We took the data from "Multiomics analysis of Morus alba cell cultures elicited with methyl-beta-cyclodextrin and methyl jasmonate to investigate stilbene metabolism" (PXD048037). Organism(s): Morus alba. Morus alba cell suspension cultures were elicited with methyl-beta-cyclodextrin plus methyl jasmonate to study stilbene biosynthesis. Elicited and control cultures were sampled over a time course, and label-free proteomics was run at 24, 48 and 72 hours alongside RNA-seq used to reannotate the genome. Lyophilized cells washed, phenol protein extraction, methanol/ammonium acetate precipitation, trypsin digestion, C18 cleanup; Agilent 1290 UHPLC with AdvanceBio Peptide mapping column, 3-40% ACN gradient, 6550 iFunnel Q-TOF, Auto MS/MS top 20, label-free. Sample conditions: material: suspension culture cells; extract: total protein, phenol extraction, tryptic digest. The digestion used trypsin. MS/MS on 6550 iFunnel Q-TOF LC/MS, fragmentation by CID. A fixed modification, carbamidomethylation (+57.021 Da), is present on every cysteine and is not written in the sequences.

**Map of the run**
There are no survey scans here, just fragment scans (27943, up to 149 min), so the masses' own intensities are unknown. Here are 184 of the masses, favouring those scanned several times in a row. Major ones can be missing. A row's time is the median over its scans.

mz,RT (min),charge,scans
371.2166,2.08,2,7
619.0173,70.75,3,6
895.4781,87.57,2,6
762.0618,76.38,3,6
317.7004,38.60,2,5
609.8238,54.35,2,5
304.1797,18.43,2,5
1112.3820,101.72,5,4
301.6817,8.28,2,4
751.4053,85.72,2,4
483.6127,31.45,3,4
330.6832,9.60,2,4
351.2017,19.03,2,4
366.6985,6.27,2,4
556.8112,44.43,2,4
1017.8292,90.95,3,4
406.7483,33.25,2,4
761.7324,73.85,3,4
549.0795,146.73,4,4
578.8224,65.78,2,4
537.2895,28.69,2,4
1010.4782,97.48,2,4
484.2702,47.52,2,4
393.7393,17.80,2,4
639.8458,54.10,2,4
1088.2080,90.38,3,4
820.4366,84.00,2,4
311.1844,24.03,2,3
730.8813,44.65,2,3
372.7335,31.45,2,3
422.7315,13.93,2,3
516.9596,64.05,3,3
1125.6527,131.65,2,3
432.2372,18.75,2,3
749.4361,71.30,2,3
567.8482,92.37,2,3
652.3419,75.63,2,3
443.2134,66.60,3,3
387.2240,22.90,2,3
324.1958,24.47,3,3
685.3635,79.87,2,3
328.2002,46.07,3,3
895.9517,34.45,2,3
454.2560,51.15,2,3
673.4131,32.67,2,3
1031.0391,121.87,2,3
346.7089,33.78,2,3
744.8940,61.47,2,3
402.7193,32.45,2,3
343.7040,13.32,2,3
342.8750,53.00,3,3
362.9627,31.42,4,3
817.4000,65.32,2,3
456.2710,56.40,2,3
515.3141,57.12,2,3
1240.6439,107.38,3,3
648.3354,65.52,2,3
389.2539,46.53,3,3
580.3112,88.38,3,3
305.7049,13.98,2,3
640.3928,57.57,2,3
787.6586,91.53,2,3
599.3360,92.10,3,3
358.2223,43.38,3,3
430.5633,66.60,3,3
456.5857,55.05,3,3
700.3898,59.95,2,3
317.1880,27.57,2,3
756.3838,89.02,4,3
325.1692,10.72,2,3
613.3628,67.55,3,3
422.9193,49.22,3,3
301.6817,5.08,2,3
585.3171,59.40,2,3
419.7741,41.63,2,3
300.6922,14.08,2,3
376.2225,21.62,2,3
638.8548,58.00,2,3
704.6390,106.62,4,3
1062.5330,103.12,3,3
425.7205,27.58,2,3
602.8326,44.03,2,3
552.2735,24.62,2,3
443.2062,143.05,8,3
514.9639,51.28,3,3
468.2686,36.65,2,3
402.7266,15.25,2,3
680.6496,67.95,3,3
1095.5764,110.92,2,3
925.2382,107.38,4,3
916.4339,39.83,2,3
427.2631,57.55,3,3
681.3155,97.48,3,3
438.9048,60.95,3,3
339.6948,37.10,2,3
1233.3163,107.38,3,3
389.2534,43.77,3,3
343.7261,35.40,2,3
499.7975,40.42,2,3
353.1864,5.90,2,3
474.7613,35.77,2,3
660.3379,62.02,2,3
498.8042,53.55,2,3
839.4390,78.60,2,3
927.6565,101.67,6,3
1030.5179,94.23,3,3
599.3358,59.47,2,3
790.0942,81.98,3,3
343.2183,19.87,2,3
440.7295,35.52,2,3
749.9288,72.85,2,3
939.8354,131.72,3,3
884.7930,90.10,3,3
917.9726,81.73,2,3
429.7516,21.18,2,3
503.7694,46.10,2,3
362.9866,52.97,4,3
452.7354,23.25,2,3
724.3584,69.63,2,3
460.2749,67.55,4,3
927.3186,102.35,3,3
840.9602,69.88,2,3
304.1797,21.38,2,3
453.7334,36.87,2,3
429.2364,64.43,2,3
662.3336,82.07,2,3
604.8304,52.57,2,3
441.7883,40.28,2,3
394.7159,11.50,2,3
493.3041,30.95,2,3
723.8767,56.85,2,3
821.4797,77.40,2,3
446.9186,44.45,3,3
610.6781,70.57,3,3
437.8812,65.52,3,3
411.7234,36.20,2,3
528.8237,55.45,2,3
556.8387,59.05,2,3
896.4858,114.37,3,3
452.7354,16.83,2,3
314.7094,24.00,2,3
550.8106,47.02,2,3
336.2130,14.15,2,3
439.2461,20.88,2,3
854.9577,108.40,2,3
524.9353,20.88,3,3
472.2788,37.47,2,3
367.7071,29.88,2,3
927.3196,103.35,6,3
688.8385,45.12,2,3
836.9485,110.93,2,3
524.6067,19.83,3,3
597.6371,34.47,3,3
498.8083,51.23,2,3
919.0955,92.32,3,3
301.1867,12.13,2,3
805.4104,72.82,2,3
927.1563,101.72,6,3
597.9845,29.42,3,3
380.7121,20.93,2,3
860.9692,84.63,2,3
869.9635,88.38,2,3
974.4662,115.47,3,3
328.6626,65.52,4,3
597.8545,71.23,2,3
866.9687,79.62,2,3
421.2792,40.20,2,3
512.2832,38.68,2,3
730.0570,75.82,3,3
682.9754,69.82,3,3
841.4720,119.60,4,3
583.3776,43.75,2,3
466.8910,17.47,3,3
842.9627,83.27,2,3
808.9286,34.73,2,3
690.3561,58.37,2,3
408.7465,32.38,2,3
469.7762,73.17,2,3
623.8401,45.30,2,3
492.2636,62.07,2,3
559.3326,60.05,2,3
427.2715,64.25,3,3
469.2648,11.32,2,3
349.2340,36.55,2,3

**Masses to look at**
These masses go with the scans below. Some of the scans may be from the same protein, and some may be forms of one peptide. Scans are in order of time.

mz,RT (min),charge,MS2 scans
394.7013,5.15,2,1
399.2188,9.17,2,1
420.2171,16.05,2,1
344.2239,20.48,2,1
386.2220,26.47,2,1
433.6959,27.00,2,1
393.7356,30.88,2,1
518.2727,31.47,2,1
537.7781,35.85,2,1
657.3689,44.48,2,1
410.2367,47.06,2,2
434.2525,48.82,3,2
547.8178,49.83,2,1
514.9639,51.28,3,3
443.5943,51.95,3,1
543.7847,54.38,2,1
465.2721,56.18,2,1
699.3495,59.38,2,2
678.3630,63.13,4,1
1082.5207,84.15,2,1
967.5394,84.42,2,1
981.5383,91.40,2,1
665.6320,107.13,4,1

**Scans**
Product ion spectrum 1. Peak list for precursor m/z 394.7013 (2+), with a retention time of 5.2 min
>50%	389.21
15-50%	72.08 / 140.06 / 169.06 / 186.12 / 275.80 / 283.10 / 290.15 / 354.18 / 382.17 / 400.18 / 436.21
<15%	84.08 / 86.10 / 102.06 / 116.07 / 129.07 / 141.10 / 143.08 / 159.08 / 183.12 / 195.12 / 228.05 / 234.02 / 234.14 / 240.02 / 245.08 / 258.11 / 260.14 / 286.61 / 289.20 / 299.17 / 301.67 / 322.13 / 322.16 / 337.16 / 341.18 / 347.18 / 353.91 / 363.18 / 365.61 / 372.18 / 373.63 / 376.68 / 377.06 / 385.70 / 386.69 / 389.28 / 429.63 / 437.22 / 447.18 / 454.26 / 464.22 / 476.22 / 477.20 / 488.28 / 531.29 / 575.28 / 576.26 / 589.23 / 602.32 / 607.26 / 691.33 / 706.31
Assigned peaks: {"y2": 290.15, "y3": 389.21, "y4": 488.28, "y5": 602.32, "y5++": 301.67, "b4": 400.18, "y3-NH3": 372.18, "b3-H2O": 283.10, "b4-H2O": 382.17, "a1": 102.06, "p-H2O++": 385.70, "immonium V": 72.08}
Candidate peptides:
  EGNVVDR, tentative, 45%
  anything else, tentative, 55%
From: Glutathione peroxidase (L484_024293, W9QH65, Morus notabilis), if the peptide is right

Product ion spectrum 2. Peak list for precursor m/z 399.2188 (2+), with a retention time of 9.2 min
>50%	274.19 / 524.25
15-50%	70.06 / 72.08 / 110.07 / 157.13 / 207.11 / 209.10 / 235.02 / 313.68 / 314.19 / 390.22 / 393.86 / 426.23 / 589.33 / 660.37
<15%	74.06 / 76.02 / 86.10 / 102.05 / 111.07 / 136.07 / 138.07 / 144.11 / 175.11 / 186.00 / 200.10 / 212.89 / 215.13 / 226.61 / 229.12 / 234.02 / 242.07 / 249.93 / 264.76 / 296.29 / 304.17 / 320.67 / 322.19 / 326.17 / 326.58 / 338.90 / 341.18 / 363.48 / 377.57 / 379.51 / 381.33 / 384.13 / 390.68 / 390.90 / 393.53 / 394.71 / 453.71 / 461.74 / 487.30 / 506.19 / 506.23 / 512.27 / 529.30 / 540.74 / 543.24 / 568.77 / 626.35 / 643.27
Assigned peaks: {"y2": 274.19, "y5": 589.33, "y6": 660.37, "b2": 209.10, "b3": 322.19, "b5": 524.25, "b5-H2O": 506.23, "p-H2O++": 390.22, "immonium V": 72.08, "immonium L/I": 86.10, "immonium H": 110.07, "immonium H iso1": 111.07}
Candidate peptides:
  HALSDVR, good, 95%
From: FAS-associated factor 2-B (L484_010569, W9SB84, Morus notabilis)

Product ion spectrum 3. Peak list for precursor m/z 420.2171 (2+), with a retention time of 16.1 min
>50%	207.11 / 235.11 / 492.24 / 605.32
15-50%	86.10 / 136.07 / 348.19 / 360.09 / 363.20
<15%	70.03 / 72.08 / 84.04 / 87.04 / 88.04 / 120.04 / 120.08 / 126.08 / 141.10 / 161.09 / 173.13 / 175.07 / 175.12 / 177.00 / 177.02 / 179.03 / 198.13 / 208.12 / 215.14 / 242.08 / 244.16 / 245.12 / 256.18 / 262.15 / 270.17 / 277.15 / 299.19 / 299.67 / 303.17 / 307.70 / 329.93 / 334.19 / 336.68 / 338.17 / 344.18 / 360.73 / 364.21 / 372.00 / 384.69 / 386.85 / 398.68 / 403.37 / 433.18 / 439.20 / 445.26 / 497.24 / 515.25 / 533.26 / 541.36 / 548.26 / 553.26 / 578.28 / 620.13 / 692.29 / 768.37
Assigned peaks: {"y1": 175.12, "y2": 262.15, "y3": 363.20, "y4": 492.24, "y5": 605.32, "y5++": 303.17, "y6": 768.37, "y6++": 384.69, "b2": 235.11, "b3": 348.19, "b5": 578.28, "y2-NH3": 245.12, "a2": 207.11, "internal LET": 344.18, "immonium E-H2O": 84.04, "immonium L/I": 86.10, "immonium Y": 136.07}
Candidate peptides:
  AYLETSR, firm, 98%
From: Quinone oxidoreductase-like protein (L484_020497, W9S0M4, Morus notabilis)

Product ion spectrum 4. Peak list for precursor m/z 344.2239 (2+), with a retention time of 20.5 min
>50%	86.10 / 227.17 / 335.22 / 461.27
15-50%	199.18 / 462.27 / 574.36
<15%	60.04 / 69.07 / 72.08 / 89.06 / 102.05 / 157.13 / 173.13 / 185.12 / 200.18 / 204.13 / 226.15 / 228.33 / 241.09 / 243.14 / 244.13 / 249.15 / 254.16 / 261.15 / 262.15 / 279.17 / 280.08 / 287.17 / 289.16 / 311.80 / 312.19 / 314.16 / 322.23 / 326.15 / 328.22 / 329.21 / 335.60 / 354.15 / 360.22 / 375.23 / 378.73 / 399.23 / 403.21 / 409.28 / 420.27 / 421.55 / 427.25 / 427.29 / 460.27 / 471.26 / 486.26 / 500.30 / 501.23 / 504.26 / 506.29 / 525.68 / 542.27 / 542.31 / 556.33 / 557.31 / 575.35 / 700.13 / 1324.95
Assigned peaks: {"y2": 204.13, "y3": 261.15, "y4": 360.22, "y5": 461.27, "y6": 574.36, "b2": 227.17, "b3": 328.22, "b4": 427.29, "y3-H2O": 243.14, "y3-NH3": 244.13, "y6-NH3++": 279.17, "b4-H2O": 409.28, "a2": 199.18, "p-H2O++": 335.22, "immonium L/I": 86.10}
Candidate peptides:
  LLTVGGK, good, 95%
From: Ras-related protein RABC2a (L484_022582, W9RGG6, Morus notabilis)

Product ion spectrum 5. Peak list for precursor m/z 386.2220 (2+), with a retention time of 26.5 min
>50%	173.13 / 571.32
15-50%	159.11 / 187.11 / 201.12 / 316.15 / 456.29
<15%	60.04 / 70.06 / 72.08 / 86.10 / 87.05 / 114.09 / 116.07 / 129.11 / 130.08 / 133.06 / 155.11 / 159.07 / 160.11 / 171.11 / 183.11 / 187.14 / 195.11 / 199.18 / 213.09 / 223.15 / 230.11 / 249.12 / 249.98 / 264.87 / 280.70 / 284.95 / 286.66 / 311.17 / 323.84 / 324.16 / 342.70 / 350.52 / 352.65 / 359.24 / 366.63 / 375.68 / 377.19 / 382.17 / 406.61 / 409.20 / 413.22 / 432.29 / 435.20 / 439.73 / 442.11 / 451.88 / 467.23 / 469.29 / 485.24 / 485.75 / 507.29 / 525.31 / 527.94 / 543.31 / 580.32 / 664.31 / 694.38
Assigned peaks: {"y3": 359.24, "y4": 456.29, "y5": 571.32, "b2": 201.12, "b3": 316.15, "b2-H2O": 183.11, "a2": 173.13, "internal DP": 213.09, "immonium S": 60.04, "immonium P": 70.06, "immonium L/I": 86.10}
Candidate peptides:
  ISDPAIR, speculative, 35%
  anything else, fair, 65%
From: Indole-3-acetic acid-amido synthetase GH3.1 (L484_011493, W9RXS3, Morus notabilis), if the peptide is right

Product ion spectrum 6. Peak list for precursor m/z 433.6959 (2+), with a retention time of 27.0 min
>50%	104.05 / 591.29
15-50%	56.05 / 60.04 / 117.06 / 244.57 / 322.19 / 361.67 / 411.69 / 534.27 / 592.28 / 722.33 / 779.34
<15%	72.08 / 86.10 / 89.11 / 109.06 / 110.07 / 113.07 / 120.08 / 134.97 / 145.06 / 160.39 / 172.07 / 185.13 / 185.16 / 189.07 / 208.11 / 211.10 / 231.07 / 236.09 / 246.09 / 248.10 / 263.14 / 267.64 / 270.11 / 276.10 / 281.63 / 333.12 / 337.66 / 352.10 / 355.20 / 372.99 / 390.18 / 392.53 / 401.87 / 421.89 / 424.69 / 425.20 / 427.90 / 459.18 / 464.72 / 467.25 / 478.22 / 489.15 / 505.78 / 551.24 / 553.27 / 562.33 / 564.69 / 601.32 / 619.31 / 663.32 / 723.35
Assigned peaks: {"y2": 322.19, "y4": 534.27, "y4++": 267.64, "y5": 591.29, "y6": 722.33, "y6++": 361.67, "y7": 779.34, "y7++": 390.18, "b2": 145.06, "b3": 276.10, "b4": 333.12, "a1": 60.04, "a2": 117.06, "a3": 248.10, "p-H2O++": 424.69, "internal GM": 189.07, "immonium M": 104.05, "immonium F": 120.08}
Candidate peptides:
  SGMGPDFR, good, 90%
From: Proteasome subunit alpha type (L484_009634, W9R4F2, Morus notabilis)

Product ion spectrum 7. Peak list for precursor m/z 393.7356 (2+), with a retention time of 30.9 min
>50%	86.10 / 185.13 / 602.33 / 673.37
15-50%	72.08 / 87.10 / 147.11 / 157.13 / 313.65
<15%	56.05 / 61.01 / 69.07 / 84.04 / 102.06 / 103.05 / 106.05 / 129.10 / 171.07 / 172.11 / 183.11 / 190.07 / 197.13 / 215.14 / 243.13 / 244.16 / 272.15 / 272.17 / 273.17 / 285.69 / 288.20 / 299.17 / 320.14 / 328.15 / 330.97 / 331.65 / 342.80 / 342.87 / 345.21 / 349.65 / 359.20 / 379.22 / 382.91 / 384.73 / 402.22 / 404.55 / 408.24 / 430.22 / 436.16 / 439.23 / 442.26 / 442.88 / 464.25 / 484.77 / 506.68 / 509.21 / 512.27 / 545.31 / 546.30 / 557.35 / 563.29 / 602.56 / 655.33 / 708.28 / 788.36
Assigned peaks: {"y2": 244.16, "y5": 545.31, "y6": 602.33, "y7": 673.37, "b2": 185.13, "b4": 299.17, "b5": 430.22, "y1-H2O": 129.10, "a2": 157.13, "p-H2O++": 384.73, "immonium L/I": 86.10}
Candidate peptides:
  IAGGMIPK, good, 90%
From: acetylglutamate kinase (L484_014915, W9QZE4, Morus notabilis)

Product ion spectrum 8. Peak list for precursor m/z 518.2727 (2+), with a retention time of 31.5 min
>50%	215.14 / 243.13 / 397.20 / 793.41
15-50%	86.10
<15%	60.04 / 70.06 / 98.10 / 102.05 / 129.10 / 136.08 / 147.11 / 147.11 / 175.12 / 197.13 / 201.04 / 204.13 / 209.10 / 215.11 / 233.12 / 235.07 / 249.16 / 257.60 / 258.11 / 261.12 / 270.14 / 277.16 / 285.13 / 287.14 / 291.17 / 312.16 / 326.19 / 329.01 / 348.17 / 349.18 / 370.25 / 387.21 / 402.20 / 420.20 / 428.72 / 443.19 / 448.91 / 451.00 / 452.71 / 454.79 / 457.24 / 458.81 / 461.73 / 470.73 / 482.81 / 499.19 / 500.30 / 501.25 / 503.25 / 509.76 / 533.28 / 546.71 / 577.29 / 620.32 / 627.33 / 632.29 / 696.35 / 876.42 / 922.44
Assigned peaks: {"y1": 147.11, "y2": 204.13, "y3": 291.17, "y4": 420.20, "y5": 533.28, "y6": 696.35, "y7": 793.41, "y7++": 397.20, "y8": 922.44, "y8++": 461.73, "b2": 243.13, "b4": 503.25, "y4-H2O": 402.20, "a2": 215.14, "p-NH3++": 509.76, "immonium S": 60.04, "immonium P": 70.06, "immonium L/I": 86.10, "immonium E": 102.05, "immonium Y": 136.08}
Candidate peptides:
  LEPYLESGK, firm, 99%
From: Quinone oxidoreductase-like protein (L484_020497, W9S0M4, Morus notabilis)

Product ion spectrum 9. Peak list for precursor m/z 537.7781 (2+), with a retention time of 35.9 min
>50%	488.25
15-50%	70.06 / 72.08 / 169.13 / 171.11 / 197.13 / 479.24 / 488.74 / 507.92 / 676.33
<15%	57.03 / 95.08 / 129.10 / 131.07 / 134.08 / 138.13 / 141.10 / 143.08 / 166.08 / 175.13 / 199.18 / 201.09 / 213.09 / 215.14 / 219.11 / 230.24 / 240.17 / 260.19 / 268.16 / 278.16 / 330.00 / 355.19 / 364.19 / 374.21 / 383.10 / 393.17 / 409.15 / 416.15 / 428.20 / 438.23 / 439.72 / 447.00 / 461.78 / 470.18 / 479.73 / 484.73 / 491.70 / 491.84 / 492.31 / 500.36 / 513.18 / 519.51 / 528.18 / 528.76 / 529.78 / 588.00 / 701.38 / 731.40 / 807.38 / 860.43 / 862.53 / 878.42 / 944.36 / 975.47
Assigned peaks: {"y7": 807.38, "y8": 878.42, "y8++": 439.72, "y9": 975.47, "y9++": 488.25, "b2": 197.13, "b3": 268.16, "y1-H2O": 129.10, "y9-H2O++": 479.24, "y9-NH3++": 479.73, "a2": 169.13, "a3": 240.17, "p-H2O++": 528.76, "internal EA": 201.09, "immonium P": 70.06, "immonium V": 72.08}
Candidate peptides:
  VPATDMEALK, good, 90%
From: Guanosine nucleotide diphosphate dissociation inhibitor (L484_020326, W9RN40, Morus notabilis)

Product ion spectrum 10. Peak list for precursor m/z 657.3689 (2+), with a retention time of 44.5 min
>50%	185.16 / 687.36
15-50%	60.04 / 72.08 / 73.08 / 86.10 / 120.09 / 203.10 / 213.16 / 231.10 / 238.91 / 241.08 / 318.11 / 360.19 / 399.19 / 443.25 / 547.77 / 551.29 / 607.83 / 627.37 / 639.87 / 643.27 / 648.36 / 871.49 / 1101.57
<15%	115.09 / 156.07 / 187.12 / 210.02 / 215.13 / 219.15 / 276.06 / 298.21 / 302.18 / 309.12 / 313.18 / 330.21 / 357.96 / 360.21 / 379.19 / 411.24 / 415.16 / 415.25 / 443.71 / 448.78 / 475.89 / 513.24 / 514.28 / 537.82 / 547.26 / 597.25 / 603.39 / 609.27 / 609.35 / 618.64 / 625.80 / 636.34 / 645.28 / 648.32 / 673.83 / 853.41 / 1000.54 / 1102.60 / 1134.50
Assigned peaks: {"y7": 687.36, "y9": 871.49, "y10": 1000.54, "y11": 1101.57, "y11++": 551.29, "y12++": 607.83, "b2": 213.16, "b4": 443.25, "b5": 514.28, "b6": 627.37, "b6-H2O": 609.35, "a2": 185.16, "p-H2O++": 648.36, "internal TE-CO": 203.10, "internal TE": 231.10, "immonium V": 72.08, "immonium L/I": 86.10}
Candidate peptides:
  VITEAIPETVGGK, firm, 99%
From: Delta-1-pyrroline-5-carboxylate synthase (L484_010401, W9RZG1, Morus notabilis)

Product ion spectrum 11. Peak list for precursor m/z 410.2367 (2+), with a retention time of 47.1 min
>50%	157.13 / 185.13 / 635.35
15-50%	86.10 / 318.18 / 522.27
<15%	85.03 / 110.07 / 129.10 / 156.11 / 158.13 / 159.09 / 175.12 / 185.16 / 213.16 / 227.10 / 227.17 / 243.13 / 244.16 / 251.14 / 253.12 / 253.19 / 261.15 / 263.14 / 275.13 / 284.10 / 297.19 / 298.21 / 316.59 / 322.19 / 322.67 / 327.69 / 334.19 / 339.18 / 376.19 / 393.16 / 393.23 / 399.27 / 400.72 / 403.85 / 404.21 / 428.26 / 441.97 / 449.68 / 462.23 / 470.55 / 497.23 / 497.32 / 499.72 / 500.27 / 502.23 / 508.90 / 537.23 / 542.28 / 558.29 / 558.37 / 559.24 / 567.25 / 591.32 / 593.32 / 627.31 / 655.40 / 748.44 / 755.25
Assigned peaks: {"y1": 175.12, "y2": 322.19, "y3": 393.23, "y4": 522.27, "y5": 635.35, "y5++": 318.18, "y6": 748.44, "b2": 185.13, "b3": 298.21, "y3-NH3": 376.19, "a2": 157.13, "internal IL": 227.17, "internal LE": 243.13, "immonium L/I": 86.10}
Candidate peptides:
  AILEAFR, good, 90%
From: Ferredoxin--nitrite reductase, chloroplastic (S5FS06, Morus alba)

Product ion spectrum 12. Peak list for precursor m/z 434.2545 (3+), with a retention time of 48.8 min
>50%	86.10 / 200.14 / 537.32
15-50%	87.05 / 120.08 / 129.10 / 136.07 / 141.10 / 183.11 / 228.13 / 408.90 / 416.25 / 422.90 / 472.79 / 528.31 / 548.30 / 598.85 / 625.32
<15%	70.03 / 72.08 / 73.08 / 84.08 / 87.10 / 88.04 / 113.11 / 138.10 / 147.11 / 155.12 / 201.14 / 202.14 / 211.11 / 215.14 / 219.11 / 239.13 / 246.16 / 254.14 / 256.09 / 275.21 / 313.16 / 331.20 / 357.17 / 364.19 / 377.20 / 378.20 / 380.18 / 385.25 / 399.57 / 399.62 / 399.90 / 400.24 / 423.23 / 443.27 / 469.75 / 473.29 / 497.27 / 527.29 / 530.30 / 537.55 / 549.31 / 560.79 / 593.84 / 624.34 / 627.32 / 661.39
Assigned peaks: {"y1": 147.11, "y2": 275.21, "y5": 548.30, "y6": 661.39, "y6++": 331.20, "y8++": 416.25, "y9++": 472.79, "y10++": 537.32, "b2": 228.13, "b3": 357.17, "b5": 527.29, "y1-H2O": 129.10, "y5-H2O": 530.30, "y10-H2O++": 528.31, "b2-NH3": 211.11, "a1": 87.05, "a2": 200.14, "internal IIGT": 385.25, "immonium K-NH3": 84.08, "immonium L/I": 86.10, "immonium D": 88.04}
Candidate peptides:
  NIEIGIIGTDKK, firm, 99%
From: Proteasome subunit alpha type (L484_009634, W9R4F2, Morus notabilis)

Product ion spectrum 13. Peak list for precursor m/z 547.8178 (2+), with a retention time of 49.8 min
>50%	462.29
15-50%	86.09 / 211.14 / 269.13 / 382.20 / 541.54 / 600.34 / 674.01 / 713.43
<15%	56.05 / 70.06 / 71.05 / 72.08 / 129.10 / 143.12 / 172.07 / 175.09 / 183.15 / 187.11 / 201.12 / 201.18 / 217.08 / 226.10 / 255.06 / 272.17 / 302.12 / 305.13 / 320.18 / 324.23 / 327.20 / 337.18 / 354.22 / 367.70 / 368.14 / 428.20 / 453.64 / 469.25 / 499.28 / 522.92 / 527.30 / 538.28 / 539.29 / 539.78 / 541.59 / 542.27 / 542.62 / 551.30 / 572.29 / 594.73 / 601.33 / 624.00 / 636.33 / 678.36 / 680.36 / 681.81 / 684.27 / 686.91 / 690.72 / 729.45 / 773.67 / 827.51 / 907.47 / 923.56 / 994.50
Assigned peaks: {"y5": 600.34, "y6": 713.43, "y8": 923.56, "y8++": 462.29, "b2": 172.07, "b3": 269.13, "b4": 382.20, "internal PII": 324.23, "immonium L/I": 86.09}
Candidate peptides:
  GNPIITNLPR, good, 90%
From: Ferredoxin--nitrite reductase, chloroplastic (S5FS06, Morus alba)

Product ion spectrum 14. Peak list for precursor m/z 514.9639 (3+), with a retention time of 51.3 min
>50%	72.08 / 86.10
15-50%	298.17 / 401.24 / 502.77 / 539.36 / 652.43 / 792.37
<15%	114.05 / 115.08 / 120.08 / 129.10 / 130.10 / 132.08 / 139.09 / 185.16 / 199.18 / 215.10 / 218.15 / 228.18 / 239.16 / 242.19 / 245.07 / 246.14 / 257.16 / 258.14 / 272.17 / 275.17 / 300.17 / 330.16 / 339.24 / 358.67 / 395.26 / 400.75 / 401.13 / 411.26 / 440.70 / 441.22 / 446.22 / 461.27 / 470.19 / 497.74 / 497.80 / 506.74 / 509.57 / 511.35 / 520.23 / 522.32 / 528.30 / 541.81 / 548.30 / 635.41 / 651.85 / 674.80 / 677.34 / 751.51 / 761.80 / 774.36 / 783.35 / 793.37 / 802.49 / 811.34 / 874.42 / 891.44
Assigned peaks: {"y2": 275.17, "y4": 461.27, "y5": 548.30, "y6": 677.34, "y7": 792.37, "y8": 891.44, "y8++": 446.22, "y9++": 502.77, "b2": 242.19, "b3": 339.24, "b5": 539.36, "b6": 652.43, "b7": 751.51, "b10++": 541.81, "y1-H2O": 129.10, "y2-NH3": 258.14, "y7-H2O": 774.36, "y8-NH3": 874.42, "b5-NH3": 522.32, "b6-NH3": 635.41, "internal VD": 215.10, "internal LPS": 298.17, "internal LPSI": 411.26, "immonium V": 72.08, "immonium L/I": 86.10}
Candidate peptides:
  KLPSILVDESSVQK, firm, 99%
From: Proteasome subunit alpha type (L484_009634, W9R4F2, Morus notabilis)

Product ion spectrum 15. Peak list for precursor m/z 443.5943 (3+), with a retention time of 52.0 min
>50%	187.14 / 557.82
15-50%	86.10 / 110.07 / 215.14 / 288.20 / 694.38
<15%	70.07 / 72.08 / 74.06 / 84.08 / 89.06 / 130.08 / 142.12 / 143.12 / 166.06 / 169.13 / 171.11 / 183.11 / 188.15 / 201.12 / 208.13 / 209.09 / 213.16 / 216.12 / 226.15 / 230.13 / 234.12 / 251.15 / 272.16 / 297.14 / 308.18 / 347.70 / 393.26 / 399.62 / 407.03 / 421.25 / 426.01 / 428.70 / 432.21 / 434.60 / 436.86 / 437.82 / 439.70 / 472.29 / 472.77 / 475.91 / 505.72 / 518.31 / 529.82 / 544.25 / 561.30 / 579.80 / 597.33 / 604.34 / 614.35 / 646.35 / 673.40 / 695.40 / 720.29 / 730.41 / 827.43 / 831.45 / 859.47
Assigned peaks: {"y2": 288.20, "y5": 597.33, "y6": 694.38, "y6++": 347.70, "y7": 831.45, "y8++": 472.77, "y10++": 557.82, "y11++": 614.35, "b2": 215.14, "b3": 272.16, "a1": 74.06, "a2": 187.14, "internal IG-CO": 143.12, "internal IG": 171.11, "internal IH": 251.15, "internal GIIH": 421.25, "immonium P": 70.07, "immonium L/I": 86.10, "immonium H": 110.07}
Candidate peptides:
  TIGIIHPPPDIR, firm, 99%
From: Putative splicing factor 3A subunit 1 (L484_014978, W9SAG2, Morus notabilis)

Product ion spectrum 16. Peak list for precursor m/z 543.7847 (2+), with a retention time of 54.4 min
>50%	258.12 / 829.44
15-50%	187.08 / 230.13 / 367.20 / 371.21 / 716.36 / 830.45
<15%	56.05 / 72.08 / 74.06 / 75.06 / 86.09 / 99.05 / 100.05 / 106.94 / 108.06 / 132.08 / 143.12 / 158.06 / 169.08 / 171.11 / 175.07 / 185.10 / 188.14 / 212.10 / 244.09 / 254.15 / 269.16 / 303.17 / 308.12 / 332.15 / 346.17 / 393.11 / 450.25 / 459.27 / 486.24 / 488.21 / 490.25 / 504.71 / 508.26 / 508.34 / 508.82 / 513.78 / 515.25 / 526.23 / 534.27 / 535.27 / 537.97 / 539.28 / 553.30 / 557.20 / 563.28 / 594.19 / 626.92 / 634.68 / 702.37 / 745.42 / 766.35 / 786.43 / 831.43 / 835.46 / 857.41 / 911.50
Assigned peaks: {"y3": 367.20, "y5": 553.30, "y6": 716.36, "y7": 829.44, "y8++": 508.26, "b2": 258.12, "b3": 371.21, "b4": 534.27, "b6-H2O": 702.37, "a2": 230.13, "p-NH3++": 535.27, "immonium V": 72.08}
Candidate peptides:
  AWIYSVYGK, firm, 98%
From: Quinone oxidoreductase-like protein (L484_020497, W9S0M4, Morus notabilis)

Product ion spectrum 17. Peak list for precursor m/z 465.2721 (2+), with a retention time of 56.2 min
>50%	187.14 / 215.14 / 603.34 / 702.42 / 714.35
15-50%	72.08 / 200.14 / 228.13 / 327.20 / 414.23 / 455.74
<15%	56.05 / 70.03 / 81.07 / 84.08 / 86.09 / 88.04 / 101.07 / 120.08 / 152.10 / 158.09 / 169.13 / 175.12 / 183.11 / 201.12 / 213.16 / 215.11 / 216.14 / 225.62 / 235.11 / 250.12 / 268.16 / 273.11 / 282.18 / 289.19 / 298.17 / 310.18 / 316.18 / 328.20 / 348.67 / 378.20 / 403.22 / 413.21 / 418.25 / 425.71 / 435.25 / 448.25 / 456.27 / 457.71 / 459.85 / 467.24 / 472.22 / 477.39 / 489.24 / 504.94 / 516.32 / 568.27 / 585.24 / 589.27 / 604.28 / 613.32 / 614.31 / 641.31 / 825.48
Assigned peaks: {"y1": 175.12, "y3": 403.22, "y4": 516.32, "y5": 603.34, "y6": 702.42, "b2": 228.13, "b3": 327.20, "b4": 414.23, "y1-NH3": 158.09, "y2-NH3": 273.11, "b3-NH3": 310.18, "a2": 200.14, "p-H2O++": 456.27, "immonium V": 72.08, "immonium L/I": 86.09, "immonium D": 88.04}
Candidate peptides:
  NLVSLIDR, good, 90%
From: acetylglutamate kinase (L484_014915, W9QZE4, Morus notabilis)

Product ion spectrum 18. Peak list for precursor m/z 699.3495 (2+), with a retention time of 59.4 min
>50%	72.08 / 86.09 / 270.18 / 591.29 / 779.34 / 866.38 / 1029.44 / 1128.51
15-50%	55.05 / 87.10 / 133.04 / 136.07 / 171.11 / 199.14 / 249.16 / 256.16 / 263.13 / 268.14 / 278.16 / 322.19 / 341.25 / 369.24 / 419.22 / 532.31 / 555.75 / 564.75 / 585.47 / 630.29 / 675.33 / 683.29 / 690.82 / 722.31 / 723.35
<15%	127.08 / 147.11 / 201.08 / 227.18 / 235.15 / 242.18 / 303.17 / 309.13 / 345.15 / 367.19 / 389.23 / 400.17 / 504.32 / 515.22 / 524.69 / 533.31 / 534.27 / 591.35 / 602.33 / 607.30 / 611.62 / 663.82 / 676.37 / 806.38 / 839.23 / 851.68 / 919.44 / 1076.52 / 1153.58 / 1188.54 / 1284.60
Compared with scan 6, this peptide measures about 531.31 Da heavier. Shared peaks include that scan's y2, y4, y5 and y7. Moved by the same mass: that scan's b2 to 676.37 (b7 here).
Assigned peaks: {"y2": 322.19, "y4": 534.27, "y5": 591.29, "y7": 779.34, "y8": 866.38, "y9": 1029.44, "y10": 1128.51, "y12": 1284.60, "b2": 171.11, "b3": 270.18, "b4": 369.24, "b5": 532.31, "b7": 676.37, "b11": 1076.52, "y10-H2O++": 555.75, "a4": 341.25, "a5": 504.32, "p-NH3++": 690.82, "immonium V": 72.08, "immonium L/I": 86.09, "immonium Y": 136.07}
Candidate peptides:
  IGVVYSGMGPDFR, firm, 99%
From: Proteasome subunit alpha type (L484_009634, W9R4F2, Morus notabilis)

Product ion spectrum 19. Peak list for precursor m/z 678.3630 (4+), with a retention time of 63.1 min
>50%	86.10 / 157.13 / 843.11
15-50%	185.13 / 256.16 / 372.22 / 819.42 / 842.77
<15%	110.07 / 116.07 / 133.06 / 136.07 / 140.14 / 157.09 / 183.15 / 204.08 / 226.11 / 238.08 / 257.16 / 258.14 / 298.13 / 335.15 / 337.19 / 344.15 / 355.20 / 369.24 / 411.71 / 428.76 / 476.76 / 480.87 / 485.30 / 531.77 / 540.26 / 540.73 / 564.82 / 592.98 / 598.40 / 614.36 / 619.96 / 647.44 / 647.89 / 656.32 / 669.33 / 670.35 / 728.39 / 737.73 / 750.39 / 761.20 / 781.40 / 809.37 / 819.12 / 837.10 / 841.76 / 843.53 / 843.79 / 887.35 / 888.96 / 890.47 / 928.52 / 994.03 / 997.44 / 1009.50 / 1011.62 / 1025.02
Assigned peaks: {"y3": 372.22, "y4": 485.30, "y5": 598.40, "y9": 1011.62, "y16++": 888.96, "y16+++": 592.98, "y18++": 994.03, "y20+++": 737.73, "y21+++": 781.40, "y23+++": 842.77, "b2": 185.13, "b3": 256.16, "y2-H2O": 257.16, "y2-NH3": 258.14, "y3-NH3": 355.20, "a2": 157.13, "immonium L/I": 86.10, "immonium H": 110.07, "y23+++ iso1": 843.11}
Candidate peptides:
  AIAIMSHPIPNTNDSHSVQVILPQK, good, 90%
From: Guanosine nucleotide diphosphate dissociation inhibitor (L484_020326, W9RN40, Morus notabilis)

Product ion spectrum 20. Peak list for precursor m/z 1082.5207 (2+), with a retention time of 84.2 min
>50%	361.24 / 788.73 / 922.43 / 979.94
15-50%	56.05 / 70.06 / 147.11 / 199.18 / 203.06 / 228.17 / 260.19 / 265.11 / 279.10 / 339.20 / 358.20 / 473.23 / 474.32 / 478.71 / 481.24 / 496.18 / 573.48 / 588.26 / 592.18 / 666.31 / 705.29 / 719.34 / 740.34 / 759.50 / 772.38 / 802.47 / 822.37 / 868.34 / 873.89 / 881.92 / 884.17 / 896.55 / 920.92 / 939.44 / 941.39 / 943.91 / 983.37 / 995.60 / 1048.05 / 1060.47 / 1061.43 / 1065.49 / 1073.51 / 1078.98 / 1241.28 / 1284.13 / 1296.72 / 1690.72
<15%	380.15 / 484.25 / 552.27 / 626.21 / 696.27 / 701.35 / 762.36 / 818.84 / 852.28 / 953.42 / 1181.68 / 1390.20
Assigned peaks: {"y1": 147.11, "y2": 260.19, "y3": 361.24, "y7": 759.50, "y8": 896.55, "y11": 1181.68, "y12": 1296.72, "b2": 265.11, "b3": 380.15, "b5": 626.21, "b7": 868.34, "b8": 983.37, "b15": 1690.72, "b17-H2O++": 943.91, "p-H2O++": 1073.51}
Candidate peptides:
  YTDDMELDDAVHTAILTLK, good, 90%
From: Proteasome subunit alpha type (L484_009634, W9R4F2, Morus notabilis)

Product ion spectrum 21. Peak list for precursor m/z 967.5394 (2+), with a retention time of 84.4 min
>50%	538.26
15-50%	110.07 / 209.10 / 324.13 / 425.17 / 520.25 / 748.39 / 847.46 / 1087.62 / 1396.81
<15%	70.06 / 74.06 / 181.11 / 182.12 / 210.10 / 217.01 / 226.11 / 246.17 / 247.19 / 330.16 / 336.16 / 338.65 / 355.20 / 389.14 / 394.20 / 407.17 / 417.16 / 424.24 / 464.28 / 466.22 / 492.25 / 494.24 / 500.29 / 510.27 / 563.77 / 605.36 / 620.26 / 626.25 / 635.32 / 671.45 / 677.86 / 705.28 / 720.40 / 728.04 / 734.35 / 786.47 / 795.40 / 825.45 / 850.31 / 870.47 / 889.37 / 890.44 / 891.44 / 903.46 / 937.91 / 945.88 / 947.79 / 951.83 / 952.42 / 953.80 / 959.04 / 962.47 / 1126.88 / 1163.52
Assigned peaks: {"y7": 671.45, "y8": 786.47, "y11": 1087.62, "y14": 1396.81, "b2": 209.10, "b3": 324.13, "b5": 538.26, "b6": 635.32, "b7": 748.39, "b8": 847.46, "b4-H2O": 407.17, "b5-H2O": 520.25, "a2": 181.11, "a5": 510.27, "a7": 720.40, "p-NH3++": 959.04, "internal DTL": 330.16, "immonium P": 70.06, "immonium T": 74.06, "immonium H": 110.07}
Candidate peptides:
  HADTLPIVPGFDVAGVVVK, good, 90%
From: Quinone oxidoreductase-like protein (L484_020497, W9S0M4, Morus notabilis)

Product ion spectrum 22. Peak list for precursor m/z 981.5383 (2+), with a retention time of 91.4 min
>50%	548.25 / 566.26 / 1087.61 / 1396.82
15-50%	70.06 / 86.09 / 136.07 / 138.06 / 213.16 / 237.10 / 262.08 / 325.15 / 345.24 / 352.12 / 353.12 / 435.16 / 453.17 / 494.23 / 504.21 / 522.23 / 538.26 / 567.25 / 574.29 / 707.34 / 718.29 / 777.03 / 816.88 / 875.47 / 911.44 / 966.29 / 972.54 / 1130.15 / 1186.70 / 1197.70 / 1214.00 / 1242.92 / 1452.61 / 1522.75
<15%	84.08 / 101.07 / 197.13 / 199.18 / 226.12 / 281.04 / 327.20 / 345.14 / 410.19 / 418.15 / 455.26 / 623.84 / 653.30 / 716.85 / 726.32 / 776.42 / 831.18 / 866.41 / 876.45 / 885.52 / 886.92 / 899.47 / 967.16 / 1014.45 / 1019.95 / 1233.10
Assigned peaks: {"y11": 1087.61, "y14": 1396.82, "b2": 237.10, "b3": 352.12, "b4": 453.17, "b5": 566.26, "b8": 875.47, "b4-H2O": 435.16, "b5-H2O": 548.25, "b18-H2O++": 899.47, "a5": 538.26, "p-H2O++": 972.54, "internal VP": 197.13, "internal IV": 213.16, "internal VAGV": 327.20, "immonium P": 70.06, "immonium K-NH3": 84.08, "immonium L/I": 86.09}
Candidate peptides:
  [Formyl]-HADTLPIVPGFDVAGVVVK, tentative, 40%
  anything else, tentative, 60%
From: Quinone oxidoreductase-like protein (L484_020497, W9S0M4, Morus notabilis), if the peptide is right

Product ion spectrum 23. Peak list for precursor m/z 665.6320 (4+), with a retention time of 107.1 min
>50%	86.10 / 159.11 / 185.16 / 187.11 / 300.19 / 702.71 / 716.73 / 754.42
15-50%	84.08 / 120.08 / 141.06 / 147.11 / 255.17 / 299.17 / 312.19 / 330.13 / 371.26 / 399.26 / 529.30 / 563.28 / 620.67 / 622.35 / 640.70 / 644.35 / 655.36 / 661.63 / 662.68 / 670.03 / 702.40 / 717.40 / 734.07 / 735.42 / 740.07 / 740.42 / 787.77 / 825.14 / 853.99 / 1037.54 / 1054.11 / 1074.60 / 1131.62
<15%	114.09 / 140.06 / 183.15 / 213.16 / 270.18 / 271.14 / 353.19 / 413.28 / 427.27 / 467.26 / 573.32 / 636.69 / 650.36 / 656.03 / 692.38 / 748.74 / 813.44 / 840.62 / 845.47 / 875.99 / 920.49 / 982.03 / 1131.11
Assigned peaks: no assignments
Candidate peptides: none found

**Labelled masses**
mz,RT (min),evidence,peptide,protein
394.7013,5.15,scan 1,EGNVVDR (only a guess),"Glutathione peroxidase (W9QH65), if the peptide is right"
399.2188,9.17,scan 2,HALSDVR,FAS-associated factor 2-B (W9SB84)
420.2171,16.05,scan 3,AYLETSR,Quinone oxidoreductase-like protein (W9S0M4)
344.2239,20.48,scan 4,LLTVGGK,Ras-related protein RABC2a (W9RGG6)
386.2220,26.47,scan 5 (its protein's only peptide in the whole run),ISDPAIR (only a guess),"Indole-3-acetic acid-amido synthetase GH3.1 (W9RXS3), if the peptide is right (rests on one peptide)"
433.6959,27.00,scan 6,SGMGPDFR,Proteasome subunit alpha type (W9R4F2)
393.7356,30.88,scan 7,IAGGMIPK,acetylglutamate kinase (W9QZE4)
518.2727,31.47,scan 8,LEPYLESGK,Quinone oxidoreductase-like protein (W9S0M4)
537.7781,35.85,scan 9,VPATDMEALK,Guanosine nucleotide diphosphate dissociation inhibitor (W9RN40)
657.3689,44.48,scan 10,VITEAIPETVGGK,Delta-1-pyrroline-5-carboxylate synthase (W9RZG1)
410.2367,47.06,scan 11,AILEAFR,"Ferredoxin--nitrite reductase, chloroplastic (S5FS06)"
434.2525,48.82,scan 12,NIEIGIIGTDKK,Proteasome subunit alpha type (W9R4F2)
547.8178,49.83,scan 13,GNPIITNLPR,"Ferredoxin--nitrite reductase, chloroplastic (S5FS06)"
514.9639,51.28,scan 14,KLPSILVDESSVQK,Proteasome subunit alpha type (W9R4F2)
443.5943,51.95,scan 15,TIGIIHPPPDIR,Putative splicing factor 3A subunit 1 (W9SAG2)
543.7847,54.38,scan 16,AWIYSVYGK,Quinone oxidoreductase-like protein (W9S0M4)
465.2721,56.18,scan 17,NLVSLIDR,acetylglutamate kinase (W9QZE4)
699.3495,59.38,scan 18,IGVVYSGMGPDFR,Proteasome subunit alpha type (W9R4F2)
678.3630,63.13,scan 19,AIAIMSHPIPNTNDSHSVQVILPQK,Guanosine nucleotide diphosphate dissociation inhibitor (W9RN40)
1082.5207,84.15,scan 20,YTDDMELDDAVHTAILTLK,Proteasome subunit alpha type (W9R4F2)
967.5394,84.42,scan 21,HADTLPIVPGFDVAGVVVK,Quinone oxidoreductase-like protein (W9S0M4)
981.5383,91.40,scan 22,[Formyl]-HADTLPIVPGFDVAGVVVK (only a guess),"Quinone oxidoreductase-like protein (W9S0M4), if the peptide is right"
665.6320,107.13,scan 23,unassigned,-

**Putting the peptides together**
- Scans 3, 8, 16 and 21: 4 peptides of Quinone oxidoreductase-like protein (L484_020497, W9S0M4, Morus notabilis). These scans cover residues 18-26, 70-88, 277-285 and 306-312 of its 323 residues. Scan 22 may belong here too.
- Scans 6, 12, 14, 18 and 20: 5 peptides of Proteasome subunit alpha type (L484_009634, W9R4F2, Morus notabilis). These scans cover residues 51-64, 72-84, 178-196 and 207-218 of its 238 residues.
- Scans 7 and 17: 2 peptides of acetylglutamate kinase (L484_014915, W9QZE4, Morus notabilis). These scans cover residues 176-183 and 305-312 of its 354 residues.
- Scans 9 and 19: 2 peptides of Guanosine nucleotide diphosphate dissociation inhibitor (L484_020326, W9RN40, Morus notabilis). These scans cover residues 118-127 and 309-333 of its 452 residues.
- Scans 11 and 13: 2 peptides of Ferredoxin--nitrite reductase, chloroplastic (S5FS06, Morus alba). These scans cover residues 238-247 and 315-321 of its 587 residues.